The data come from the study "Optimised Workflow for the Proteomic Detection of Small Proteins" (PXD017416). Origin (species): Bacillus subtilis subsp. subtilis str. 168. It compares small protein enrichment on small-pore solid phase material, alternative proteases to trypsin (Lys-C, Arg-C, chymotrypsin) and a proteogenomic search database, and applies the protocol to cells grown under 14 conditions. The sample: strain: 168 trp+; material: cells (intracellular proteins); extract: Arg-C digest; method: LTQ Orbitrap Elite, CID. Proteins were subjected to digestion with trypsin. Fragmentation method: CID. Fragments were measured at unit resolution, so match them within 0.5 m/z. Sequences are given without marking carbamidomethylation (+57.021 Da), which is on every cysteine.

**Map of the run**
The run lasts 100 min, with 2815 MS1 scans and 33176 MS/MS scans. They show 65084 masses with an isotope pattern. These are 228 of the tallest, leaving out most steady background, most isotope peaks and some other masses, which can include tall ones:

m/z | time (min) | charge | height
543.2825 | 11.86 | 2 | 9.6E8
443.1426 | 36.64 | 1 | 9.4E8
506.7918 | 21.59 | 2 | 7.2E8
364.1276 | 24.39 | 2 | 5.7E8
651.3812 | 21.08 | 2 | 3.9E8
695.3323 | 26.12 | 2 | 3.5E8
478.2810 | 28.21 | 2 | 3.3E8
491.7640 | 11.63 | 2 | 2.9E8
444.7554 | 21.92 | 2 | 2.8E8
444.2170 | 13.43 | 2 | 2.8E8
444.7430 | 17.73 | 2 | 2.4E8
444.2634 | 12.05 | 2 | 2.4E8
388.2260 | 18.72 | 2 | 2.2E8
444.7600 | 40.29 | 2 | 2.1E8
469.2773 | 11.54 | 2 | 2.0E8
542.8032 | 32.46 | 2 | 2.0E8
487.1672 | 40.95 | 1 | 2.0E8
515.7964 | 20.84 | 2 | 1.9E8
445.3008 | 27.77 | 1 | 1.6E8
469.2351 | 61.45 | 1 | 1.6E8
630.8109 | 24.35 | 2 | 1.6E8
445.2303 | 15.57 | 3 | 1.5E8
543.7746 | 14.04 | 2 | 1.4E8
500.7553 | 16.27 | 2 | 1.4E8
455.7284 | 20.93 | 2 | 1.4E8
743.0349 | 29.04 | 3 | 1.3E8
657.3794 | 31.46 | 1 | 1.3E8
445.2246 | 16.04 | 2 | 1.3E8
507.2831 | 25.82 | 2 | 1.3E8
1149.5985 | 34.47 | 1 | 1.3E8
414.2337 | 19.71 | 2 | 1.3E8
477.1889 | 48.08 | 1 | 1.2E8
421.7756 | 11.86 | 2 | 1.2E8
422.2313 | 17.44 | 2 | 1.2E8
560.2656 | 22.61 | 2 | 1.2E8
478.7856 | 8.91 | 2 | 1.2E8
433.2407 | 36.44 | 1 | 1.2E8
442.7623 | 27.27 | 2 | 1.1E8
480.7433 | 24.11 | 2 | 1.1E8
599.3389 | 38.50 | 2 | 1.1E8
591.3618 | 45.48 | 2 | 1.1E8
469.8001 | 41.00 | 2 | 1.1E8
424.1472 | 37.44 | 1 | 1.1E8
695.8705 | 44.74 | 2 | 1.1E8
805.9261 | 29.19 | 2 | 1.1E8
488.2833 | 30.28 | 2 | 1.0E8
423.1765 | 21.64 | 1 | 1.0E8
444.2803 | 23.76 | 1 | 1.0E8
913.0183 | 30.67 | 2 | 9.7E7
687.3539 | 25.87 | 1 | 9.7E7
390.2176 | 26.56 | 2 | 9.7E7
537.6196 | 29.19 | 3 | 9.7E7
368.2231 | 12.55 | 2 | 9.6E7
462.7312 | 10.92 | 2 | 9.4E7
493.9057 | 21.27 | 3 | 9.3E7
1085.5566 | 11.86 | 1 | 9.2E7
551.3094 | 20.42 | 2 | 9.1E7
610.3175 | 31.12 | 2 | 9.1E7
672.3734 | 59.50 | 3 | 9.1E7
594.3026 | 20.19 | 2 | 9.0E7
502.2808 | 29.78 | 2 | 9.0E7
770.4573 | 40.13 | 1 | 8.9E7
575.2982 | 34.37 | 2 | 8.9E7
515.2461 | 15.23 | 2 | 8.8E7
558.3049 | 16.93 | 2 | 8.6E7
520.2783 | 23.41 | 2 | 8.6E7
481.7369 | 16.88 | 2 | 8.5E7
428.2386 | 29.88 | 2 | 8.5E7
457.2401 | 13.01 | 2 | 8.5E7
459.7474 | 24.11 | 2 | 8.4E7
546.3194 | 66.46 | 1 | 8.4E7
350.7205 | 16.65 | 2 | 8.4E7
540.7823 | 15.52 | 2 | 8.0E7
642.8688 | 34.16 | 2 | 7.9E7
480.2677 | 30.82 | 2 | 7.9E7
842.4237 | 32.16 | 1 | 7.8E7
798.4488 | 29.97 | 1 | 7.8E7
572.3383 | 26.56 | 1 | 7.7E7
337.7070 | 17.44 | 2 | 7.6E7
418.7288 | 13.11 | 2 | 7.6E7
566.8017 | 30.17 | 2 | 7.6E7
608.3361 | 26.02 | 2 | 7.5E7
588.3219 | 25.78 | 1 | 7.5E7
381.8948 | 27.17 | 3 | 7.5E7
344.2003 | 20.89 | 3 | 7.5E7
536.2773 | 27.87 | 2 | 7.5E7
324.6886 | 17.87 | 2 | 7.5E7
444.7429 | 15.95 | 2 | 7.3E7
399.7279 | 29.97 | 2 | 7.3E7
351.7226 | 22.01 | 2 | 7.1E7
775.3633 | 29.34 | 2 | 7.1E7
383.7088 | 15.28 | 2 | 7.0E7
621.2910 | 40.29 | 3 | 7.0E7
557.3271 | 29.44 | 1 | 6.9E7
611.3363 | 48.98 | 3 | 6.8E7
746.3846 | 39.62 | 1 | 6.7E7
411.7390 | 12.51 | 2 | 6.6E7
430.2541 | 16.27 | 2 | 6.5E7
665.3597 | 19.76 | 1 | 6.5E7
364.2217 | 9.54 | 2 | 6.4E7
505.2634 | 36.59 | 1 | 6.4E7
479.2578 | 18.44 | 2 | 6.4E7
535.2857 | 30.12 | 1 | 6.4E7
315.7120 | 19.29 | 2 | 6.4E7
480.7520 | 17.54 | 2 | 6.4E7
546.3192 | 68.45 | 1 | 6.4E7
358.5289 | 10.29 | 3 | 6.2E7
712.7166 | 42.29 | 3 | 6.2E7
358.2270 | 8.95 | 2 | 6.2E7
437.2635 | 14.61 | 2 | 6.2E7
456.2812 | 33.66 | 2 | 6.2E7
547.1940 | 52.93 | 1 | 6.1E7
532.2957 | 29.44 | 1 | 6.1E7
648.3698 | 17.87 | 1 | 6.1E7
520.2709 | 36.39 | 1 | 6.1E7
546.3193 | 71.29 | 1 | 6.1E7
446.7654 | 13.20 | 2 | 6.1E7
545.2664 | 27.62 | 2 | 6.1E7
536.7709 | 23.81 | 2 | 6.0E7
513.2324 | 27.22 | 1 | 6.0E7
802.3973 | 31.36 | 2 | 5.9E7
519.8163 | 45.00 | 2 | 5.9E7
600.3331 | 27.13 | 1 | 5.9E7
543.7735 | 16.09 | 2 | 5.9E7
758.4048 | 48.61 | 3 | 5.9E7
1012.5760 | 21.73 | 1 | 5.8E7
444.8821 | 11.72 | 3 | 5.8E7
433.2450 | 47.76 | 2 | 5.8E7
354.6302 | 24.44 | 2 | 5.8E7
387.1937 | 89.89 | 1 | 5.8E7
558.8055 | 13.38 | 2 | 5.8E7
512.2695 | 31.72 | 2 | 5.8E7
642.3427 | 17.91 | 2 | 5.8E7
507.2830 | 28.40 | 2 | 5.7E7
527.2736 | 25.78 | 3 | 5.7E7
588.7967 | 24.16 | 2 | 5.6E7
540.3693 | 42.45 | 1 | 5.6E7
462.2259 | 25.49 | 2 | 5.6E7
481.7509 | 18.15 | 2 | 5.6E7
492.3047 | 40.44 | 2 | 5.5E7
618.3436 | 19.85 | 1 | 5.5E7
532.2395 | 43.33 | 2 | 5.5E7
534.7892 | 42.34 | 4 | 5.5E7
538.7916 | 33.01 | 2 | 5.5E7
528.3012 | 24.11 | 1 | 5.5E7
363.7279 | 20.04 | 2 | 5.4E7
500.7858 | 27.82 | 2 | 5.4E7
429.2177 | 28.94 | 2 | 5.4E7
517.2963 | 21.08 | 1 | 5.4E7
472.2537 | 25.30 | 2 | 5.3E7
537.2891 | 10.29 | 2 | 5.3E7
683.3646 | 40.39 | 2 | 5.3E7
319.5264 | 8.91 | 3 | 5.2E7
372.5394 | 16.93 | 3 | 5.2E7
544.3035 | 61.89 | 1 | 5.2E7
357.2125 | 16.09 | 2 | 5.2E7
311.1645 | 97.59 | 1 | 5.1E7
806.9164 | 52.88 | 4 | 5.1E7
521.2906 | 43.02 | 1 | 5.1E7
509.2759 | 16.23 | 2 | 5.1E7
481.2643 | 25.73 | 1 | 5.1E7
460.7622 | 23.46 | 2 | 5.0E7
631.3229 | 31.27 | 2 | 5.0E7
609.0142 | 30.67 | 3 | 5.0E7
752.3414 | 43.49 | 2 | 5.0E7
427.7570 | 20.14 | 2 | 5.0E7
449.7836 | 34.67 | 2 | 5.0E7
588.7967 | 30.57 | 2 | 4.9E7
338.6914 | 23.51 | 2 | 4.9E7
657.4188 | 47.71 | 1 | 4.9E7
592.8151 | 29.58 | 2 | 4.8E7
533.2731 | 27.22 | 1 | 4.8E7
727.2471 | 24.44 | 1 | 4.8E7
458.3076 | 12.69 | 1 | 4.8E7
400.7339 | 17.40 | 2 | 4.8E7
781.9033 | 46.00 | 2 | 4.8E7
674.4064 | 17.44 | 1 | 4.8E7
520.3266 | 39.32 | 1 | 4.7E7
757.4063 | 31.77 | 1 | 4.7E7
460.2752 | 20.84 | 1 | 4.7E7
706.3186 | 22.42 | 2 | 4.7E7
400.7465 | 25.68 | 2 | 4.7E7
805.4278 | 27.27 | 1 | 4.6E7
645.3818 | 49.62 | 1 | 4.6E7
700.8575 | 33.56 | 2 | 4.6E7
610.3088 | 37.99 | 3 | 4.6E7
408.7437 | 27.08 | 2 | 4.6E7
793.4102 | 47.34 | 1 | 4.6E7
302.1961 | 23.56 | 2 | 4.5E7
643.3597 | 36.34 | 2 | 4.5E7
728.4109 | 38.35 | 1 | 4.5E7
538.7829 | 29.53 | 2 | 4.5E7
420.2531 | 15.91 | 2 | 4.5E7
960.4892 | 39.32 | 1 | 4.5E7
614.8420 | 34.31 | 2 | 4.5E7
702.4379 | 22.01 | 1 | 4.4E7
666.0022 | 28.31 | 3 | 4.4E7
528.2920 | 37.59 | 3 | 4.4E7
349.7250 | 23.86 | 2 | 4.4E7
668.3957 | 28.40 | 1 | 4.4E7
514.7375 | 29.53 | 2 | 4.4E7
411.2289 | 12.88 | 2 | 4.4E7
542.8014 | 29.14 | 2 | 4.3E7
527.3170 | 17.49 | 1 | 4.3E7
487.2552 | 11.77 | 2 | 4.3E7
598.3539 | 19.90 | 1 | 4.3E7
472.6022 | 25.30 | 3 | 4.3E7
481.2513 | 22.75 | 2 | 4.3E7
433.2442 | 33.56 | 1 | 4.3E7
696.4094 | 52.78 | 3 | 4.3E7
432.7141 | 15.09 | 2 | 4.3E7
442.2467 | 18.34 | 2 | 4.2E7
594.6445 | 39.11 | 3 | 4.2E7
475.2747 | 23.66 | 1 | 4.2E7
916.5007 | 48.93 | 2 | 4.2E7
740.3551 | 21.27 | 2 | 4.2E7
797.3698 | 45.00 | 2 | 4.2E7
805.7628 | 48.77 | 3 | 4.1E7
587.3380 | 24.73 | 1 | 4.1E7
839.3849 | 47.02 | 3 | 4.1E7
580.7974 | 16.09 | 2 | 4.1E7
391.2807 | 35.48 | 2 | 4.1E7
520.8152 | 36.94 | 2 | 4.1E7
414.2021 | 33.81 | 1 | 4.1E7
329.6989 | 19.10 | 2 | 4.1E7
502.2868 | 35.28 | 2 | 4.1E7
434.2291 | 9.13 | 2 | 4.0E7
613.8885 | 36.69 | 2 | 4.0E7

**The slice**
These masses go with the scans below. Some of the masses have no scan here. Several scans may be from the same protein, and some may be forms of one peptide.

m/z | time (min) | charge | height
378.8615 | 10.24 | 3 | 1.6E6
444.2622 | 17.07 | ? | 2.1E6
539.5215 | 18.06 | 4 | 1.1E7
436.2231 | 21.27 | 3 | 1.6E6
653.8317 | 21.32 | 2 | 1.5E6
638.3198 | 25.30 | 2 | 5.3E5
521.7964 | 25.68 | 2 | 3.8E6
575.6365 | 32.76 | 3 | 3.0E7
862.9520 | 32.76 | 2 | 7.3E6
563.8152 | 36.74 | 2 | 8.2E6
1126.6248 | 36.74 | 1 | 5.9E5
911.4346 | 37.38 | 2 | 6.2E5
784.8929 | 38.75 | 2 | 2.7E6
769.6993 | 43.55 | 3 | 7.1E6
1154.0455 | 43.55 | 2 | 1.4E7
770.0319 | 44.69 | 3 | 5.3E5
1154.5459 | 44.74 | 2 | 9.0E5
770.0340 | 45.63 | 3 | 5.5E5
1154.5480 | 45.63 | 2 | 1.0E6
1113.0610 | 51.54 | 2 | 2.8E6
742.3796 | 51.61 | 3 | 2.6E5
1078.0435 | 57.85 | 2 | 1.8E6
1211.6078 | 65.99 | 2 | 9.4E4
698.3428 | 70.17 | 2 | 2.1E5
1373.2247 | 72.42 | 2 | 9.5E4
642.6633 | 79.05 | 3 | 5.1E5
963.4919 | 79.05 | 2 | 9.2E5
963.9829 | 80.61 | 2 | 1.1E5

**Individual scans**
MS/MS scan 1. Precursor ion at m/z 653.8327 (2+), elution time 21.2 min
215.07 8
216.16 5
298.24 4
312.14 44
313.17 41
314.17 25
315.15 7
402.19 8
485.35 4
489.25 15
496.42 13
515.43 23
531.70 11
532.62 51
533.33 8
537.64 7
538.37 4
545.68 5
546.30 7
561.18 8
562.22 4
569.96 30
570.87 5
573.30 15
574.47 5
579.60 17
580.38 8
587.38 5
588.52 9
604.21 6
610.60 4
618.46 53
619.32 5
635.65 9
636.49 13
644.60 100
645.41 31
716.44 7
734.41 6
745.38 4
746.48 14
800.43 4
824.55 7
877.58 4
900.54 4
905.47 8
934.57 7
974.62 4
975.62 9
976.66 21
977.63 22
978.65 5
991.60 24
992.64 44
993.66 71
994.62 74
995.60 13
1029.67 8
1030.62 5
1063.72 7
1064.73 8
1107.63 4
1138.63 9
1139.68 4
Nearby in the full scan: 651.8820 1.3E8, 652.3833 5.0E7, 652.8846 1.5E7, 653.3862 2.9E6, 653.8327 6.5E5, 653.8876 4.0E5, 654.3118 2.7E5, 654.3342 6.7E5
Putative peptide: APFGGMKESGIGR
Confidence in the match: confident, 99%
Protein: Succinate-semialdehyde dehydrogenase [NADP(+)] (gabD, P94428)
Interpreted peaks: precursor-18^2 (644.60), y(6) (618.46), y(11)^2 (569.96), y(10) (991.60), y(5) (489.25), y(7) (746.48), y(10)^2 (496.42), y(11) (1138.63), b(6) (561.18), y(2)-17 (215.07), b(9) (905.47), a(6) (533.33), y(6) M+1 (619.32), b(3)-18 (298.24), y(11) M+1 (1139.68), y(10)-17 (974.62), b(8)-18 (800.43), b(6) M+1 (562.22)

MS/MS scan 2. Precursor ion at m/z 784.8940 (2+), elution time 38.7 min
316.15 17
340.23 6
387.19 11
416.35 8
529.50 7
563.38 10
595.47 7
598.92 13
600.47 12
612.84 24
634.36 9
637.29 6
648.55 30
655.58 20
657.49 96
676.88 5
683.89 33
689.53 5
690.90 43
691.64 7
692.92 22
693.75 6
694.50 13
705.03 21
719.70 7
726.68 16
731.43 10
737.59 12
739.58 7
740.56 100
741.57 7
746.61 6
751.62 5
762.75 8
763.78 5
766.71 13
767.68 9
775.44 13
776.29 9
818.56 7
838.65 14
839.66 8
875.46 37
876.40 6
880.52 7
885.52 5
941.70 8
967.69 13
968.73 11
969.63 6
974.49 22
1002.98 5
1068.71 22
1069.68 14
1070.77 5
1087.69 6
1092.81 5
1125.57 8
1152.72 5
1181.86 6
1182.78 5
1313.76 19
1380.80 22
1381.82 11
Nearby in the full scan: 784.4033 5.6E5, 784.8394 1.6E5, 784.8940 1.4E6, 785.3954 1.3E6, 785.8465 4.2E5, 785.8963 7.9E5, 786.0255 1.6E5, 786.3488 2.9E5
Putative peptide: ALAPEIVGEEHYAVA
Confidence in the match: confident, 99%
Protein: ATP synthase subunit beta (atpD, P37809)
Interpreted peaks: b(14)^2 or y(14)-18^2 (740.56), y(12)^2 (657.49), b(13)^2 (690.90), y(8) (875.46), y(13)-18^2 (683.89), y(12)-18^2 (648.55), y(9) (974.49), y(13)^2 (692.92), b(13) (1380.80), b(12)^2 (655.58), y(12) (1313.76), b(7) (694.50), b(13) M+1 (1381.82), y(7) (818.56), b(6) (595.47), b(9) (880.52), y(8) M+1 (876.40), y(10) (1087.69), y(6) (689.53), b(8) (751.62)

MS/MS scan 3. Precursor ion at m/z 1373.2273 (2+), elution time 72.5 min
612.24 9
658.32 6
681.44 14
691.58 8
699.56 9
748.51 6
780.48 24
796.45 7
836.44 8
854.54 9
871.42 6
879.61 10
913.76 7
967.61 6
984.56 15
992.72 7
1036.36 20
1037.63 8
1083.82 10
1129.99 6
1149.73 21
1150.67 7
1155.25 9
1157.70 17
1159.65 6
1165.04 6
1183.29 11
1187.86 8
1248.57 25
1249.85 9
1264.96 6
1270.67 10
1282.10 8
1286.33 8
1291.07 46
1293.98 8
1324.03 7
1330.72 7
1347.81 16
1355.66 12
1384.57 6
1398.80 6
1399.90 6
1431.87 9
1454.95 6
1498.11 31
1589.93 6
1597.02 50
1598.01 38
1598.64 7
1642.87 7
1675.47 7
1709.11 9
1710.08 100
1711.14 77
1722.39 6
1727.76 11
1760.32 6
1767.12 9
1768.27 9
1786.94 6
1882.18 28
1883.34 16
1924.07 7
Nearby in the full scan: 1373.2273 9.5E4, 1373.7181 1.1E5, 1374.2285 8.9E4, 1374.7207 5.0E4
Putative peptide: LAYEAGIPKDVLQVVIGDGEEIGNVF
Confidence in the match: fairly confident, 90%
Protein: Succinate-semialdehyde dehydrogenase [NADP(+)] (gabD, P94428)
Interpreted peaks: b(16) (1710.08), b(16) M+1 (1711.14), b(15) (1597.02), b(25)^2 (1291.07), b(15) M+1 (1598.01), b(14) (1498.11), b(18) (1882.18), y(12) (1248.57), y(11) (1149.73), y(10) (1036.36), b(11) (1157.70), b(18) M+1 (1883.34), y(13) (1347.81), b(12) (1270.67), b(17) M+1 (1768.27), b(17) (1767.12), y(13)-17 (1330.72), y(11) M+1 (1150.67), b(13) M+1 (1399.90), b(13) (1398.80)

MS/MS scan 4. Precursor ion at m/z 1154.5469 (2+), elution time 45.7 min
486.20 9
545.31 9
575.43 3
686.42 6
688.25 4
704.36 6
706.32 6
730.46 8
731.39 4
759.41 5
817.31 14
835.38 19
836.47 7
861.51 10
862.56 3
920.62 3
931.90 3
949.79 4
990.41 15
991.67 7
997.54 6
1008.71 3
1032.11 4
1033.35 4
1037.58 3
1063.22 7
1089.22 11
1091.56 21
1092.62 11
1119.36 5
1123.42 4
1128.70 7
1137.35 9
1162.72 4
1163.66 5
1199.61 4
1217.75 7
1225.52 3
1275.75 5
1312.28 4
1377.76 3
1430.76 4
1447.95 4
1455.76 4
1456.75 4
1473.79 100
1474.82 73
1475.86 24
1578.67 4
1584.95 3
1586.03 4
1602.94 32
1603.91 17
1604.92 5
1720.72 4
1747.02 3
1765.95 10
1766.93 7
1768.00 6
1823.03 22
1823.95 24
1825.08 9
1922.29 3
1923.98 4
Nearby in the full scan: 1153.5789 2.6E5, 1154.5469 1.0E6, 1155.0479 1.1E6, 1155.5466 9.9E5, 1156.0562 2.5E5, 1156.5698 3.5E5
Putative peptide: MPSAVGYQ[Deamidated]PTLATEMGQLQER
Confidence in the match: confident, 99%
Protein: ATP synthase subunit beta (atpD, P37809)
Interpreted peaks: y(13) (1473.79), y(13) M+1 (1474.82), y(14) (1602.94), y(16) M+1 (1823.95), y(16) (1823.03), y(9) (1091.56), b(8) (835.38), y(14) M+1 (1603.91), y(8) (990.41), b(8)-18 (817.31), y(20)^2 (1089.22), y(9) M+1 (1092.62), y(7) (861.51), y(15) (1765.95), b(5) (486.20), y(4) (545.31), y(6) (730.46), y(15) M+1 (1766.93), b(8) M+1 (836.47), b(12) (1217.75), b(11)-18 (1128.70), b(7) (706.32), y(11) (1275.75), b(15) (1578.67), b(7)-18 (688.25), y(6) M+1 (731.39), y(13)-17 (1456.75), y(10) (1162.72), b(14)-17 (1430.76), b(12)-18 (1199.61), y(13)-18 (1455.76), b(17)-17 (1747.02), y(7) M+1 (862.56), y(14)-18 (1584.95)

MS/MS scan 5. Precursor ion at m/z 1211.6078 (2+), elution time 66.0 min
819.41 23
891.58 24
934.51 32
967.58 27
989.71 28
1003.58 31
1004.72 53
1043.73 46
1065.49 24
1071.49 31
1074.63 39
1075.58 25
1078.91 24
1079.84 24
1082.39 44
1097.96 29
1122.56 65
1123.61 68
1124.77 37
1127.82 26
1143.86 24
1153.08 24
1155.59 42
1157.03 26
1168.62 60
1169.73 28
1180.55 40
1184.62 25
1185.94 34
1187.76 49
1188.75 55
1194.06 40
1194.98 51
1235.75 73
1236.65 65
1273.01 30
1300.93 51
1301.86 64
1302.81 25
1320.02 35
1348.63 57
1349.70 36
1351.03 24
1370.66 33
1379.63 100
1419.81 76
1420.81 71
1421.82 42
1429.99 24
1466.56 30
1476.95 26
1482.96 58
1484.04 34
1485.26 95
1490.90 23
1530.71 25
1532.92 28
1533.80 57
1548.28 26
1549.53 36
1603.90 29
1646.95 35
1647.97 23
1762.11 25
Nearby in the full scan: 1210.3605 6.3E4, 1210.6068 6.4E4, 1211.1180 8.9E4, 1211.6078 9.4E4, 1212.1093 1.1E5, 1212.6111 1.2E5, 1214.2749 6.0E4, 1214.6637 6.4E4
Putative peptide: YKELQDIIAILGMDELGEEDK
Confidence in the match: fairly confident, 90%
Protein: ATP synthase subunit beta (atpD, P37809)
Interpreted peaks: y(13) (1419.81), y(11) (1235.75), y(13) M+1 (1420.81), y(11) M+1 (1236.65), y(10) (1122.56), y(12) (1348.63), b(11) (1300.93), b(10) (1187.76), b(9) (1074.63), y(12) M+1 (1349.70), y(8) (934.51), b(8) (1003.58), b(14) (1603.90), y(14) (1532.92), b(9) M+1 (1075.58), y(9) (1065.49), y(7) (819.41)

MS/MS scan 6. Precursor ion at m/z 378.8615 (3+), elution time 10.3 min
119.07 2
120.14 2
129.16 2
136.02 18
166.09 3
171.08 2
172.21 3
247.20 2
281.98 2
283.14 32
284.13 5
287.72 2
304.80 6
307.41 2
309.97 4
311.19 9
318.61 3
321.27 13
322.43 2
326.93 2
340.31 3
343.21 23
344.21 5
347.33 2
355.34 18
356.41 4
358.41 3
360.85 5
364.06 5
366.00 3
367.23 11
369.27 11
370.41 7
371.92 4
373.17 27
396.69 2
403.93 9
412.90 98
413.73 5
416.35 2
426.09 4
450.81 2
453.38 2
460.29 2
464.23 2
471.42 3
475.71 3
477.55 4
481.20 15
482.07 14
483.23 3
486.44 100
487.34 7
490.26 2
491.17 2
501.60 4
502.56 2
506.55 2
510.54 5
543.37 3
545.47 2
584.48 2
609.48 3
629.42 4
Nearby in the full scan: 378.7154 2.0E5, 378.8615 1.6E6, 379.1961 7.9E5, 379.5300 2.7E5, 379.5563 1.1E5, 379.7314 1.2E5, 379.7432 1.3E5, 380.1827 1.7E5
Putative peptide: YFDTHKPAR
Confidence in the match: confident, 99%
Protein: 2-iminobutanoate/2-iminopropanoate deaminase (ridA, P37552)
Interpreted peaks: y(8)^2 (486.44), y(7)^2 (412.90), a(2) (283.14), precursor-18^3 (373.17), y(3) (343.21), immonium Y (136.02), y(6)^2 (355.34), b(8)^2 (481.20), b(8)^3 (321.27), y(7)-18^2 (403.93), b(2) (311.19), y(5)^2 (304.80), b(3) (426.09), y(4) (471.42), b(6)^2 (396.69)

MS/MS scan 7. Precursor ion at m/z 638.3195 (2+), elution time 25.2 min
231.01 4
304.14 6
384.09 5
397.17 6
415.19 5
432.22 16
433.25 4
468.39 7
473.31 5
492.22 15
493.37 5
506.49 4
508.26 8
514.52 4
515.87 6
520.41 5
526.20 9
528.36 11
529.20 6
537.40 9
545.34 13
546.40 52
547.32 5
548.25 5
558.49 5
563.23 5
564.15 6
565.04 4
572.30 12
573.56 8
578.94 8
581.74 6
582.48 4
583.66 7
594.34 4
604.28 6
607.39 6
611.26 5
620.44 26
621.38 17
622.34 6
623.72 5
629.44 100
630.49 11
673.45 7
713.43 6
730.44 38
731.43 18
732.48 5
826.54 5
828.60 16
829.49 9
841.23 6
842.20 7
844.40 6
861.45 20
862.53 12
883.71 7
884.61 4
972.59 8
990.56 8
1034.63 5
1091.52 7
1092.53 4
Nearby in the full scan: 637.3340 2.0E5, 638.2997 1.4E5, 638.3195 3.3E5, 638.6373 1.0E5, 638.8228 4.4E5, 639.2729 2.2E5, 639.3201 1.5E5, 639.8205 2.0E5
Against scan 4, this peptide measures about 1032.45 Da lighter. The peaks in common include scan 4's y(4), y(6), y(7), y(8) and y(9).
Putative peptide: LATEMGQLQER
Confidence in the match: confident, 99%
Protein: ATP synthase subunit beta (atpD, P37809)
Interpreted peaks: precursor-18^2 (629.44), b(5) or y(9)^2 (546.40), y(6) (730.44), y(7) (861.45), b(7) (731.43), y(3) (432.22), y(4) (545.34), y(7) M+1 (862.53), b(5)-18 or y(4)-17 (528.36), y(9)-18^2 (537.40), y(8) (990.56), y(5) (673.45), y(9) (1091.52), y(2) (304.14), b(8)-18 (826.54), b(7) M+1 (732.48), y(3) M+1 (433.25), y(9) M+1 (1092.53)

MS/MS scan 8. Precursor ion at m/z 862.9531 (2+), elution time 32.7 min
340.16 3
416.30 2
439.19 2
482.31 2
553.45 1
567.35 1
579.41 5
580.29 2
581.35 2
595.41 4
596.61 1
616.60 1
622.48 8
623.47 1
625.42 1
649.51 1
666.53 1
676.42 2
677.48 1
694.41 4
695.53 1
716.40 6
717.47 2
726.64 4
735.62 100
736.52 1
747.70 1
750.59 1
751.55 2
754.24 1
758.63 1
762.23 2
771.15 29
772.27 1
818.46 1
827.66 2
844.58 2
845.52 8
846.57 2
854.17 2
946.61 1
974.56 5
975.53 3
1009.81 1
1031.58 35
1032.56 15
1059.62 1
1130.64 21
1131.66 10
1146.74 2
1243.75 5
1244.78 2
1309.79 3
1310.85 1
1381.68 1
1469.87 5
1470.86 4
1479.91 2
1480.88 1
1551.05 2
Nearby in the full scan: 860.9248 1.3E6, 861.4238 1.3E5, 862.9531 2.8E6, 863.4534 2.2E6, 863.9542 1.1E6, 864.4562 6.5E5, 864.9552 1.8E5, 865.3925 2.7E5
Against scan 2, this peptide measures about 156.12 Da heavier. Shared peaks include that scan's b(6), b(7) and b(8). Moved by the same mass: scan 2's y(6) to 845.52 (y(7) here), y(7) to 974.56 (y(8) here), y(8) to 1031.58 (y(9) here), y(9) to 1130.64 (y(10) here), y(10) to 1243.75 (y(11) here).
Putative peptide: ALAPEIVGEEHYAVAR
Confidence in the match: confident, 99%
Protein: ATP synthase subunit beta (atpD, P37809)
Interpreted peaks: y(13)^2 (735.62), y(9) (1031.58), y(14)^2 (771.15), y(10) (1130.64), y(9) M+1 (1032.56), y(10) M+1 (1131.66), y(7) (845.52), y(11)^2 (622.48), y(6) (716.40), y(8) (974.56), y(5) (579.41), y(11) (1243.75), y(13) (1469.87), b(7) (694.41), y(13)-18^2 (726.64), b(6) (595.41), y(13) M+1 (1470.86), b(12) (1309.79), y(8) M+1 (975.53), precursor-18^2 (854.17), b(14) (1479.91), y(7) M+1 (846.57), y(11) M+1 (1244.78), y(6) M+1 (717.47), b(5) (482.31), y(5) M+1 (580.29), y(4) (416.30), b(8) (751.55), b(14) M+1 (1480.88), b(12) M+1 (1310.85), b(6) M+1 (596.61), b(7) M+1 (695.53)

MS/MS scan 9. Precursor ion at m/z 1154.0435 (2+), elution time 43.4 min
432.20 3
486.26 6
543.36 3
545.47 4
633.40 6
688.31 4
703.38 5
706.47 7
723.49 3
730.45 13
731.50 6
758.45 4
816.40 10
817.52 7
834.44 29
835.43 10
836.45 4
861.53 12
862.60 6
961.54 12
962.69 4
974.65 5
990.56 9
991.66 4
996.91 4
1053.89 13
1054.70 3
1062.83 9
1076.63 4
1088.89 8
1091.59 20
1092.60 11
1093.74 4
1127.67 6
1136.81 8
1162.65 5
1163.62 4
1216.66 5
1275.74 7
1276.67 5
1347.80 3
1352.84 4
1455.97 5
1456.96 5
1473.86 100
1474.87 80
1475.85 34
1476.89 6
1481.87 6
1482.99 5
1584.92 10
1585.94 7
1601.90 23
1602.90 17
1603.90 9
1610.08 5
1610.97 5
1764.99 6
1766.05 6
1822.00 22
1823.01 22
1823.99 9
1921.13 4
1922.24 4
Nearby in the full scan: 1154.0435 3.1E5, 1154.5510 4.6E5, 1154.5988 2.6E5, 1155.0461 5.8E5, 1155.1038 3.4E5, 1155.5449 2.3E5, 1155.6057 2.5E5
Compared with scan 4, the neutral mass is about 1.01 Da lighter. Shared peaks include that scan's y(6), y(7), y(8), y(9), y(10), y(11), y(13) and y(20)^2.
Putative peptide: MPSAVGYQPTLATEMGQLQER
Confidence in the match: fairly confident, 90%
Protein: ATP synthase subunit beta (atpD, P37809)
Interpreted peaks: y(13) (1473.86), y(13) M+1 (1474.87), b(8) (834.44), y(14) (1601.90), y(16) M+1 (1823.01), y(16) (1822.00), y(9) (1091.59), y(14) M+1 (1602.90), y(6) (730.45), y(7) (861.53), y(9) M+1 (1092.60), b(8) M+1 (835.43), y(14)-17 (1584.92), b(8)-18 (816.40), y(8) (990.56), y(20)^2 (1088.89), y(14)-17 M+1 (1585.94), b(7) (706.47), y(11) (1275.74), y(15) M+1 (1766.05), y(15) (1764.99), y(6) M+1 (731.50), b(5) (486.26), y(7) M+1 (862.60), b(11)-18 (1127.67), y(10) (1162.65), b(12) (1216.66), y(13)-18 (1455.97), y(11) M+1 (1276.67), b(7)-18 (688.31), y(17) M+1 (1922.24), y(4) (545.47), y(17) (1921.13), y(8) M+1 (991.66), y(10) M+1 (1163.62), y(3) (432.20), b(6) (543.36)

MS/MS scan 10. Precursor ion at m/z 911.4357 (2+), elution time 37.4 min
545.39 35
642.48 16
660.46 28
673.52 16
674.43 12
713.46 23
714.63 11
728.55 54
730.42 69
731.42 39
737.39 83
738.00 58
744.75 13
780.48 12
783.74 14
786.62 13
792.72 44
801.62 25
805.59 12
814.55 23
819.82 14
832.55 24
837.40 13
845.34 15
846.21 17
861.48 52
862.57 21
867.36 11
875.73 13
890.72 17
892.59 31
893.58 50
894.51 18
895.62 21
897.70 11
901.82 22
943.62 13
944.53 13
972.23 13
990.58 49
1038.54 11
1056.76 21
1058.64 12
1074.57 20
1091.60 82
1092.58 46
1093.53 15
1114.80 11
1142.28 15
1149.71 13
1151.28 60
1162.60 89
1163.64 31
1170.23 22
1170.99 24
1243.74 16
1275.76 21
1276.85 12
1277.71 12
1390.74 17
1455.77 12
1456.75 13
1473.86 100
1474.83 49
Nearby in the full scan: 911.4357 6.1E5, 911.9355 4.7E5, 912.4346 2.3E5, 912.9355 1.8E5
Compared with scan 9, the neutral mass is about 485.22 Da lighter. Shared peaks include that scan's y(4), y(6), y(7), y(8), y(9), y(10), y(11) and y(13).
Putative peptide: GYQPTLATEMGQLQER
Confidence in the match: confident, 99%
Protein: ATP synthase subunit beta (atpD, P37809)
Interpreted peaks: y(13) (1473.86), y(10) (1162.60), y(13)^2 (737.39), y(9) (1091.60), y(6) (730.42), y(7) (861.48), y(13) M+1 (1474.83), y(8) (990.58), y(4) (545.39), y(10) M+1 (1163.64), b(6) (660.46), y(14)^2 (801.62), b(8) (832.55), b(7)-18 or y(6)-17 (713.46), b(8)-18 (814.55), y(7) M+1 (862.57), y(11) (1275.76), b(10)-18 or y(9)-17 (1074.57), b(13) (1390.74), y(5) (673.52), b(6)-18 (642.48), b(9)-18 (943.62), y(13)-17 (1456.75), b(11) (1149.71), y(13)-18 (1455.77), b(12) (1277.71), y(11) M+1 (1276.85)

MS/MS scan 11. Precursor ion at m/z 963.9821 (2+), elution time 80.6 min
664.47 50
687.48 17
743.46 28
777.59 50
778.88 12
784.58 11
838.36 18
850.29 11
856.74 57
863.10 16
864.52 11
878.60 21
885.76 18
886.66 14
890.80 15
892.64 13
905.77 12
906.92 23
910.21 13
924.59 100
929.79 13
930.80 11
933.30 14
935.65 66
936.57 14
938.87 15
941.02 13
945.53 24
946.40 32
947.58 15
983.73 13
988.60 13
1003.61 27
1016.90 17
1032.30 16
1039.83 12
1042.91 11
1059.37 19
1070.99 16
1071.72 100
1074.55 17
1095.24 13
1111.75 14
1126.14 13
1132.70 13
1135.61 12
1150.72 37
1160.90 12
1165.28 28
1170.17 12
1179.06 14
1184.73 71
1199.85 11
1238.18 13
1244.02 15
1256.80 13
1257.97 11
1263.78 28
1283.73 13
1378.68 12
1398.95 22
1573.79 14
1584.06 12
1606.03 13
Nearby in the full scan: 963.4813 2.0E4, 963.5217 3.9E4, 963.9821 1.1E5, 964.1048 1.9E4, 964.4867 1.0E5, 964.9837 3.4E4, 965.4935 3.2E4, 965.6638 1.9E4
Putative peptide: DVQ[Deamidated]GQDVLFFIDNIFR
Confidence in the match: leaning, 70%
Alternatives: DVQGQ[Deamidated]DVLFFIDNIFR [doubtful, 25%]
The peaks do not settle the modification site.
Protein: ATP synthase subunit beta (atpD, P37809)
Interpreted peaks, assuming the first: y(7) (924.59), y(8) (1071.72), y(9) (1184.73), b(8) or y(14)^2 (856.74), y(6) (777.59), y(5) (664.47), b(10) (1150.72), b(11) (1263.78), b(7) (743.46), b(9) (1003.61), y(11) (1398.95), b(14) (1606.03), b(10)-18 (1132.70), y(10) (1283.73), y(13) (1584.06)

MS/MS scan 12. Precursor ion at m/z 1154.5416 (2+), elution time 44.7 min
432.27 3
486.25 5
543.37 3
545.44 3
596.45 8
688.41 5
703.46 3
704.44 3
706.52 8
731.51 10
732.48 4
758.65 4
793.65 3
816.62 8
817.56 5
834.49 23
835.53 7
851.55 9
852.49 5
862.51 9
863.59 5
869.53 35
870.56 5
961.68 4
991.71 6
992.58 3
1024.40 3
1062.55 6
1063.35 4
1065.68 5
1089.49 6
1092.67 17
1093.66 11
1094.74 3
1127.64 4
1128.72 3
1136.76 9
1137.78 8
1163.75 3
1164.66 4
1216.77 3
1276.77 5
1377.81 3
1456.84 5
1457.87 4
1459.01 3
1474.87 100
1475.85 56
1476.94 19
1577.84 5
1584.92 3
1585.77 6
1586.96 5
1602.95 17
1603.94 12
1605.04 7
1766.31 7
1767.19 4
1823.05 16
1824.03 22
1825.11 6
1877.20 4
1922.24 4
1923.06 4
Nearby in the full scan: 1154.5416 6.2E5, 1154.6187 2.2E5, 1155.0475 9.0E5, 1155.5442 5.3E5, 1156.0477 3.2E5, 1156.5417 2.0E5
The same precursor as scan 4. A modification may sit on another residue here, which would move the fragments between the two sites. The peaks in common include scan 4's b(5), b(7), y(4), y(14) and y(16).
Putative peptide: MPSAVGYQPTLATEMGQ[Deamidated]LQER
Confidence in the match: fairly confident, 90%
Protein: ATP synthase subunit beta (atpD, P37809)
Interpreted peaks: y(13) (1474.87), y(13) M+1 (1475.85), b(8) (834.49), y(16) M+1 (1824.03), y(9) (1092.67), y(14) (1602.95), y(16) (1823.05), y(14) M+1 (1603.94), y(9) M+1 (1093.66), y(6) (731.51), y(7) (862.51), b(7) (706.52), b(8)-18 (816.62), b(8) M+1 (835.53), y(8) (991.71), y(11) (1276.77), b(15) (1577.84), b(7)-18 (688.41), y(13)-18 (1456.84), b(5) (486.25), y(7) M+1 (863.59), b(11)-18 (1127.64), y(17) (1922.24), y(17) M+1 (1923.06), y(17)^2 (961.68), y(6) M+1 (732.48), y(8) M+1 (992.58), b(12) (1216.77), y(3) (432.27), y(10) (1163.75), y(4) (545.44), y(12) (1377.81), y(14)-18 (1584.92), b(6) (543.37)

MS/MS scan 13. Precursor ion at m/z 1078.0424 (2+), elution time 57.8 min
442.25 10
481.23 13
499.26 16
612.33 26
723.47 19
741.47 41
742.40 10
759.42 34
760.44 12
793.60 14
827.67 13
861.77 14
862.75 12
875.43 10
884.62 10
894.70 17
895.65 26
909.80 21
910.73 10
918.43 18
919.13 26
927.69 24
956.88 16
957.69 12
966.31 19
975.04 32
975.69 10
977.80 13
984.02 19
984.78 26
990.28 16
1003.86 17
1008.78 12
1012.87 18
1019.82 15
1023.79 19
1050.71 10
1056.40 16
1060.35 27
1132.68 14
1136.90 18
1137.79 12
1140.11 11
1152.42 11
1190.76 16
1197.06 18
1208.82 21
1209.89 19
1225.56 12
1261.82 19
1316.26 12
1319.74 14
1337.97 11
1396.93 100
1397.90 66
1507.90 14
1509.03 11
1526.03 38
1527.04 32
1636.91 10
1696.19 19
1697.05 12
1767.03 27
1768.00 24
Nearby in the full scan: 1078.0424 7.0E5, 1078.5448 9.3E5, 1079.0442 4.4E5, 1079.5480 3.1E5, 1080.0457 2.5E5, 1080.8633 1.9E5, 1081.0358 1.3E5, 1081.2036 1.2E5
Putative peptide: EGGSEGIEPYLETKYLSIGL
Confidence in the match: confident, 99%
Protein: Succinate-semialdehyde dehydrogenase [NADP(+)] (gabD, P94428)
Interpreted peaks: y(12) (1396.93), y(12) M+1 (1397.90), b(8)-18 (741.47), y(13) (1526.03), b(8) (759.42), y(13) M+1 (1527.04), b(16) (1767.03), b(16) M+1 (1768.00), b(17)^2 (927.69), b(12) (1261.82), y(9) (1023.79), y(15) (1696.19), b(19)^2 (1012.87), y(10) (1136.90), y(8) (894.70), y(17)^2 (956.88), b(11) (1132.68), y(7) (793.60), b(15)^2 (827.67), b(8) M+1 (760.44), y(10) M+1 (1137.79), y(15) M+1 (1697.05), b(15)-17 (1636.91), b(8)-18 M+1 (742.40), b(5)-18 (442.25)

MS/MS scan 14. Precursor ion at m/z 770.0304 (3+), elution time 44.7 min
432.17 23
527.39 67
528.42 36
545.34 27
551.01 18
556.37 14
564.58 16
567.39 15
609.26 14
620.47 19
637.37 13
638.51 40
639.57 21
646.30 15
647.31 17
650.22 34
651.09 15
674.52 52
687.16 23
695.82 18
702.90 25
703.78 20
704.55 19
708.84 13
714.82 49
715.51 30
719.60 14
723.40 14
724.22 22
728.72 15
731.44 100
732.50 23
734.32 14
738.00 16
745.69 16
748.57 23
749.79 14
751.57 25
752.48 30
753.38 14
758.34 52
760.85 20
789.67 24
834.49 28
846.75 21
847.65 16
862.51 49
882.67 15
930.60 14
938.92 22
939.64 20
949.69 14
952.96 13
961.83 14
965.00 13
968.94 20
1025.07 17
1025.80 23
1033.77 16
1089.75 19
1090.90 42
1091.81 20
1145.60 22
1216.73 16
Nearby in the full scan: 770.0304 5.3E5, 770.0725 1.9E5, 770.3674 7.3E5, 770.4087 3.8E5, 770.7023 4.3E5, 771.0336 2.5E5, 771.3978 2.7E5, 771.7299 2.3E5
The same neutral mass as scan 12, in a different charge state and at about the same time. The peaks in common include scan 12's b(8), b(12), y(4), y(6), y(7) and y(17)^2.
Putative peptide: MPSAVGYQPTLATEMGQ[Deamidated]LQER
Confidence in the match: confident, 98%
Protein: ATP synthase subunit beta (atpD, P37809)
Interpreted peaks: y(6) (731.44), y(4)-18 (527.39), y(5) (674.52), y(7) (862.51), b(14)-18^2 (714.82), b(8) (834.49), y(4) (545.34), b(15)^2 (789.67), y(6) M+1 (732.50), b(18)^2 (938.92), b(11) (1145.60), b(12) (1216.73), y(13)^2 (738.00), b(17)^2 (882.67), y(17)^2 (961.83)

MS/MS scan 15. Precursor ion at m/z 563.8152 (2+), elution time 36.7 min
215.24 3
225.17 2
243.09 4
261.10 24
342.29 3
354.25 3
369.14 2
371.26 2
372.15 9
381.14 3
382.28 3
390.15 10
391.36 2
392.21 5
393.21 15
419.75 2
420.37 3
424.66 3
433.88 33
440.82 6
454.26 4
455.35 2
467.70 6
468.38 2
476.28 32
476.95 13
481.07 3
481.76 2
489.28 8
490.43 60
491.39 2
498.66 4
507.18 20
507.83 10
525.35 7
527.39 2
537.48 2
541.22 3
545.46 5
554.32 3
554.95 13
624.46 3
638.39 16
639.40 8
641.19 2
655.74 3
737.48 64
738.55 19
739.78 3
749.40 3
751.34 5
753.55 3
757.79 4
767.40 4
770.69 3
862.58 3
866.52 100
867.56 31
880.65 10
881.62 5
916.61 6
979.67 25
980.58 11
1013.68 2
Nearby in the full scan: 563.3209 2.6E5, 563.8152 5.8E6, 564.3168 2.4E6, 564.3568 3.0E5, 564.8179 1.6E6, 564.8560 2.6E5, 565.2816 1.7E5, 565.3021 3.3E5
Putative peptide: LPKDALVEIE
Confidence in the match: confident, 99%
Protein: 2-iminobutanoate/2-iminopropanoate deaminase (ridA, P37552)
Interpreted peaks: b(8) (866.52), b(7) (737.48), b(9)^2 (490.43), b(8)^2 (433.88), b(8) M+1 (867.56), b(9) (979.67), y(2) (261.10), y(9)^2 or b(5)-18 (507.18), b(7) M+1 (738.55), b(6) (638.39), precursor-18^2 (554.95), b(9) M+1 (980.58), y(3) (390.15), y(3)-18 (372.15), b(6) M+1 (639.40), y(4) (489.28), b(5) (525.35), y(8) (916.61), b(4) (454.26), y(2)-18 (243.09), y(9) (1013.68)

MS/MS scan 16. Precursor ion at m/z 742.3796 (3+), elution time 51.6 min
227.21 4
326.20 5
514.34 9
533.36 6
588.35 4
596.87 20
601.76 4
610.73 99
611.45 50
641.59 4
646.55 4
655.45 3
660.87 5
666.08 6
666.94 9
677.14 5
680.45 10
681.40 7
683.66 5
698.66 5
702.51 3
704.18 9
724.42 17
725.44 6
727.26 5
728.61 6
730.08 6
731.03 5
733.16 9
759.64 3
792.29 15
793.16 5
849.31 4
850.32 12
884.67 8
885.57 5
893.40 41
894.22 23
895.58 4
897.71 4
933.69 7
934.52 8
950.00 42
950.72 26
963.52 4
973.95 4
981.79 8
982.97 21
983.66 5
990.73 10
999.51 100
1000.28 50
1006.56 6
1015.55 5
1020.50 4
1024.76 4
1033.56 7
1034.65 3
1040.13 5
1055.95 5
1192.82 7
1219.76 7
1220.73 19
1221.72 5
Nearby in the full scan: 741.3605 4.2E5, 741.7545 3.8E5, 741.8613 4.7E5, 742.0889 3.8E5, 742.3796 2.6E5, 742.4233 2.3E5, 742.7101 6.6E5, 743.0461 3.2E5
Putative peptide: IFVTTEGWVPIYEKDSVNQ
Confidence in the match: fairly confident, 85%
Alternatives: something else [doubtful, 15%]
Protein: Acireductone dioxygenase (mtnD, O31669)
Interpreted peaks: y(17)^2 or b(17)^2 (982.97), y(10)^2 (596.87), b(12)^2 (704.18), b(8) (934.52), b(9) (1033.56), b(9)-18 (1015.55), b(18)^2 (1040.13), y(11)^2 (646.55), b(9) M+1 (1034.65)

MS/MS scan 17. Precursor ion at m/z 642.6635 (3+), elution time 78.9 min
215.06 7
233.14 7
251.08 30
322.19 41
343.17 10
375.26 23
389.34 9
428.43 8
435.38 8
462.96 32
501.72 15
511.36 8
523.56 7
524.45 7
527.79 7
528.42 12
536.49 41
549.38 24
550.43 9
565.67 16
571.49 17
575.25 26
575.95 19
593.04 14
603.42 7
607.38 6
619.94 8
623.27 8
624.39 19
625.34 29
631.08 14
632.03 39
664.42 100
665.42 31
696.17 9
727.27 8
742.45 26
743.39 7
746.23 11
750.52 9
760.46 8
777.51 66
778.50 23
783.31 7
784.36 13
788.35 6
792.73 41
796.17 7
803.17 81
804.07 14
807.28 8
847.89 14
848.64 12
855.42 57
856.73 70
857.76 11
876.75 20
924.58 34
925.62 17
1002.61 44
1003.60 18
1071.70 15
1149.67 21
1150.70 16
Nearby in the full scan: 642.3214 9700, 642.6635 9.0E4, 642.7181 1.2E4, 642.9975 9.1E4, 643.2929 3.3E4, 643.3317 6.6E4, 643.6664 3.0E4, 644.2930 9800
Putative peptide: DVQGQDVLFFIDNIFR
Confidence in the match: confident, 99%
Protein: ATP synthase subunit beta (atpD, P37809)
Interpreted peaks: y(5) (664.42), b(14)^2 (803.17), y(14)^2 (856.73), y(6) (777.51), b(8) (855.42), b(9) (1002.61), y(8)^2 (536.49), y(13)^2 (792.73), y(2) (322.19), b(11)^2 (632.03), y(7) (924.58), y(7)^2 (462.96), y(5) M+1 (665.42), b(6)-18 (625.34), b(7) (742.45), b(10)^2 (575.25), y(4) (549.38), y(6) M+1 (778.50), b(10) (1149.67), b(15)^2 (876.75), b(9) M+1 (1003.60), y(7) M+1 (925.62), b(10) M+1 (1150.70), b(9)^2 (501.72), y(8) (1071.70), y(9)^2 (593.04), b(3) (343.17), y(4) M+1 (550.43), y(6)^2 (389.34), b(5)-17 (511.36), b(8)^2 (428.43), y(3) (435.38), y(6)-17 (760.46), b(2) (215.06), b(7) M+1 (743.39)

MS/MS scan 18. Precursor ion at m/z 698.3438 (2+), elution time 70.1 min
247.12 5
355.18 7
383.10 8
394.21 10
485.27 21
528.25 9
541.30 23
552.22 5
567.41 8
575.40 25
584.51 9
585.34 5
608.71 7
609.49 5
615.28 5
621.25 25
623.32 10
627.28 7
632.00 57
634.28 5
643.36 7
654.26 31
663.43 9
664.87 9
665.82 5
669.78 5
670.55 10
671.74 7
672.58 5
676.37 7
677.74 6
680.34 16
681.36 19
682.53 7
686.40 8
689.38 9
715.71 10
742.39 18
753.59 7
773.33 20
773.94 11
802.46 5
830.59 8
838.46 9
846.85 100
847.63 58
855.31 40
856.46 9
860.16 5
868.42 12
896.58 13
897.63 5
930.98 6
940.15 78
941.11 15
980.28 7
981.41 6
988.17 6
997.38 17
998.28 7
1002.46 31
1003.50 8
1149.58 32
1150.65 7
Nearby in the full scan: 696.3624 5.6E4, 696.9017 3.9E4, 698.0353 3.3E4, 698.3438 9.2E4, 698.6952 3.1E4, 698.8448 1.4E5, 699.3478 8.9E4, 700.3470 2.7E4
Against scan 17, the neutral mass is about 530.30 Da lighter. Recurring here: scan 17's b(7), b(8), b(9) and b(10). Shifted by that mass: scan 17's y(6) to 247.12 (y(2) here), y(7) to 394.21 (y(3) here), y(8) to 541.30 (y(4) here).
Putative peptide: DVQGQDVLFFID
Confidence in the match: confident, 99%
Protein: ATP synthase subunit beta (atpD, P37809)
Interpreted peaks: b(8) (855.31), b(10) (1149.58), y(5) (654.26), b(9) (1002.46), y(4) (541.30), b(7) (742.39), y(7) (868.42), y(3) (394.21), b(8) M+1 (856.46), b(5) (528.25), b(8)-17 (838.46), precursor-18^2 (689.38), b(9) M+1 (1003.50), b(4)-17 (383.10), b(6) (643.36), b(10) M+1 (1150.65), y(2) (247.12), a(6) (615.28)

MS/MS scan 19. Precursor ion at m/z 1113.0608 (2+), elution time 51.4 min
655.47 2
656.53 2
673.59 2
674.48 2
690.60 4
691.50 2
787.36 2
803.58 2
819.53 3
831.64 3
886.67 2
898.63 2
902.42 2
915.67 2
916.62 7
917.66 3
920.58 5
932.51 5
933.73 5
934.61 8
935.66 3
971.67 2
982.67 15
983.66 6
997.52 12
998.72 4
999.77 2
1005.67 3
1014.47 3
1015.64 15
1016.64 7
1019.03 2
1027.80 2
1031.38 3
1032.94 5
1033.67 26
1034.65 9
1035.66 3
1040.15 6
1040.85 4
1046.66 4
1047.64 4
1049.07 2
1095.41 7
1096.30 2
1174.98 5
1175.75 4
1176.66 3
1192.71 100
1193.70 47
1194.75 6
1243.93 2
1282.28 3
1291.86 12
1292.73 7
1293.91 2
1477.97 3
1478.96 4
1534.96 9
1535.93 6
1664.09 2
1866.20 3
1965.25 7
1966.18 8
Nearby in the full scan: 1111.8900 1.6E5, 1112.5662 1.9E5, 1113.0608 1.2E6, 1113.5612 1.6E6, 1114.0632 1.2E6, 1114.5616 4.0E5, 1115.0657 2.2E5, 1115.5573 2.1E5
Putative peptide: IFVTTEGWVPIYEKDSVNQ
Confidence in the match: confident, 99%
Protein: Acireductone dioxygenase (mtnD, O31669)
Interpreted peaks: y(10) (1192.71), y(10) M+1 (1193.70), b(9) (1033.67), b(9)-18 (1015.64), y(8) (982.67), y(11) (1291.86), y(13) (1534.96), b(9) M+1 (1034.65), b(8) (934.61), b(9)-18 M+1 (1016.64), b(8)-18 (916.62), y(11) M+1 (1292.73), b(13) (1535.93), y(8) M+1 (983.66), y(6) (690.60), y(7) (819.53), y(12) (1477.97), a(9) (1005.67), b(8)-18 M+1 (917.66), b(8) M+1 (935.66), b(11) (1243.93), b(6)-17 (674.48), b(6) (691.50)

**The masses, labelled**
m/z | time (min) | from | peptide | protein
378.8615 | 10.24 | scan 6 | YFDTHKPAR | ridA
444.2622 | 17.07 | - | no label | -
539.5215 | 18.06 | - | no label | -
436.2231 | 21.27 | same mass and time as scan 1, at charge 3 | APFGGMKESGIGR | gabD
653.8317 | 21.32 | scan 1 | APFGGMKESGIGR | gabD
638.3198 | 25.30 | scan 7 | LATEMGQLQER | atpD
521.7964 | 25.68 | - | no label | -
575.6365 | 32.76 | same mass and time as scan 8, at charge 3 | ALAPEIVGEEHYAVAR | atpD
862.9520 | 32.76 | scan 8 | ALAPEIVGEEHYAVAR | atpD
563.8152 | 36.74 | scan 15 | LPKDALVEIE | ridA
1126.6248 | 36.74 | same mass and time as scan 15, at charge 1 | LPKDALVEIE | ridA
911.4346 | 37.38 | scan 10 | GYQPTLATEMGQLQER | atpD
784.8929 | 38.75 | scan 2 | ALAPEIVGEEHYAVA | atpD
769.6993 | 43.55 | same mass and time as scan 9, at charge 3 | MPSAVGYQPTLATEMGQLQER | atpD
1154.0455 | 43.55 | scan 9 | MPSAVGYQPTLATEMGQLQER | atpD
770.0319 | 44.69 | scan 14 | MPSAVGYQPTLATEMGQ[Deamidated]LQER | atpD
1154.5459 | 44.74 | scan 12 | MPSAVGYQPTLATEMGQ[Deamidated]LQER | atpD
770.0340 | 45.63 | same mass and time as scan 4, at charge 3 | MPSAVGYQ[Deamidated]PTLATEMGQLQER | atpD
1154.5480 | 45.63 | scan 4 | MPSAVGYQ[Deamidated]PTLATEMGQLQER | atpD
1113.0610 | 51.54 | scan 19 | IFVTTEGWVPIYEKDSVNQ | mtnD
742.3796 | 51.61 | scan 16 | IFVTTEGWVPIYEKDSVNQ | mtnD
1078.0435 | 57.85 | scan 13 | EGGSEGIEPYLETKYLSIGL | gabD
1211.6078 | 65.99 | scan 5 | YKELQDIIAILGMDELGEEDK | atpD
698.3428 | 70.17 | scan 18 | DVQGQDVLFFID | atpD
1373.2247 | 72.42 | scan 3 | LAYEAGIPKDVLQVVIGDGEEIGNVF | gabD
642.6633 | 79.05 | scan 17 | DVQGQDVLFFIDNIFR | atpD
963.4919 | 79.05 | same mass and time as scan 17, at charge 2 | DVQGQDVLFFIDNIFR | atpD
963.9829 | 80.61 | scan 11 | DVQ[Deamidated]GQDVLFFIDNIFR (site uncertain) | atpD

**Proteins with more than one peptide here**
- Scans 1, 3 and 13: 3 peptides of Succinate-semialdehyde dehydrogenase [NADP(+)] (gabD, P94428). These scans cover residues 172-197 and 430-462 of its 462 residues.
- Scans 2, 4, 5, 7, 8, 9, 10, 11, 12, 14, 17 and 18: 8 peptides of ATP synthase subunit beta (atpD, P37809). These scans cover residues 241-256, 271-291, 353-368 and 377-397 of its 473 residues.
- Scans 6 and 15: 2 peptides of 2-iminobutanoate/2-iminopropanoate deaminase (ridA, P37552). These scans cover residues 94-102 and 110-119 of its 125 residues.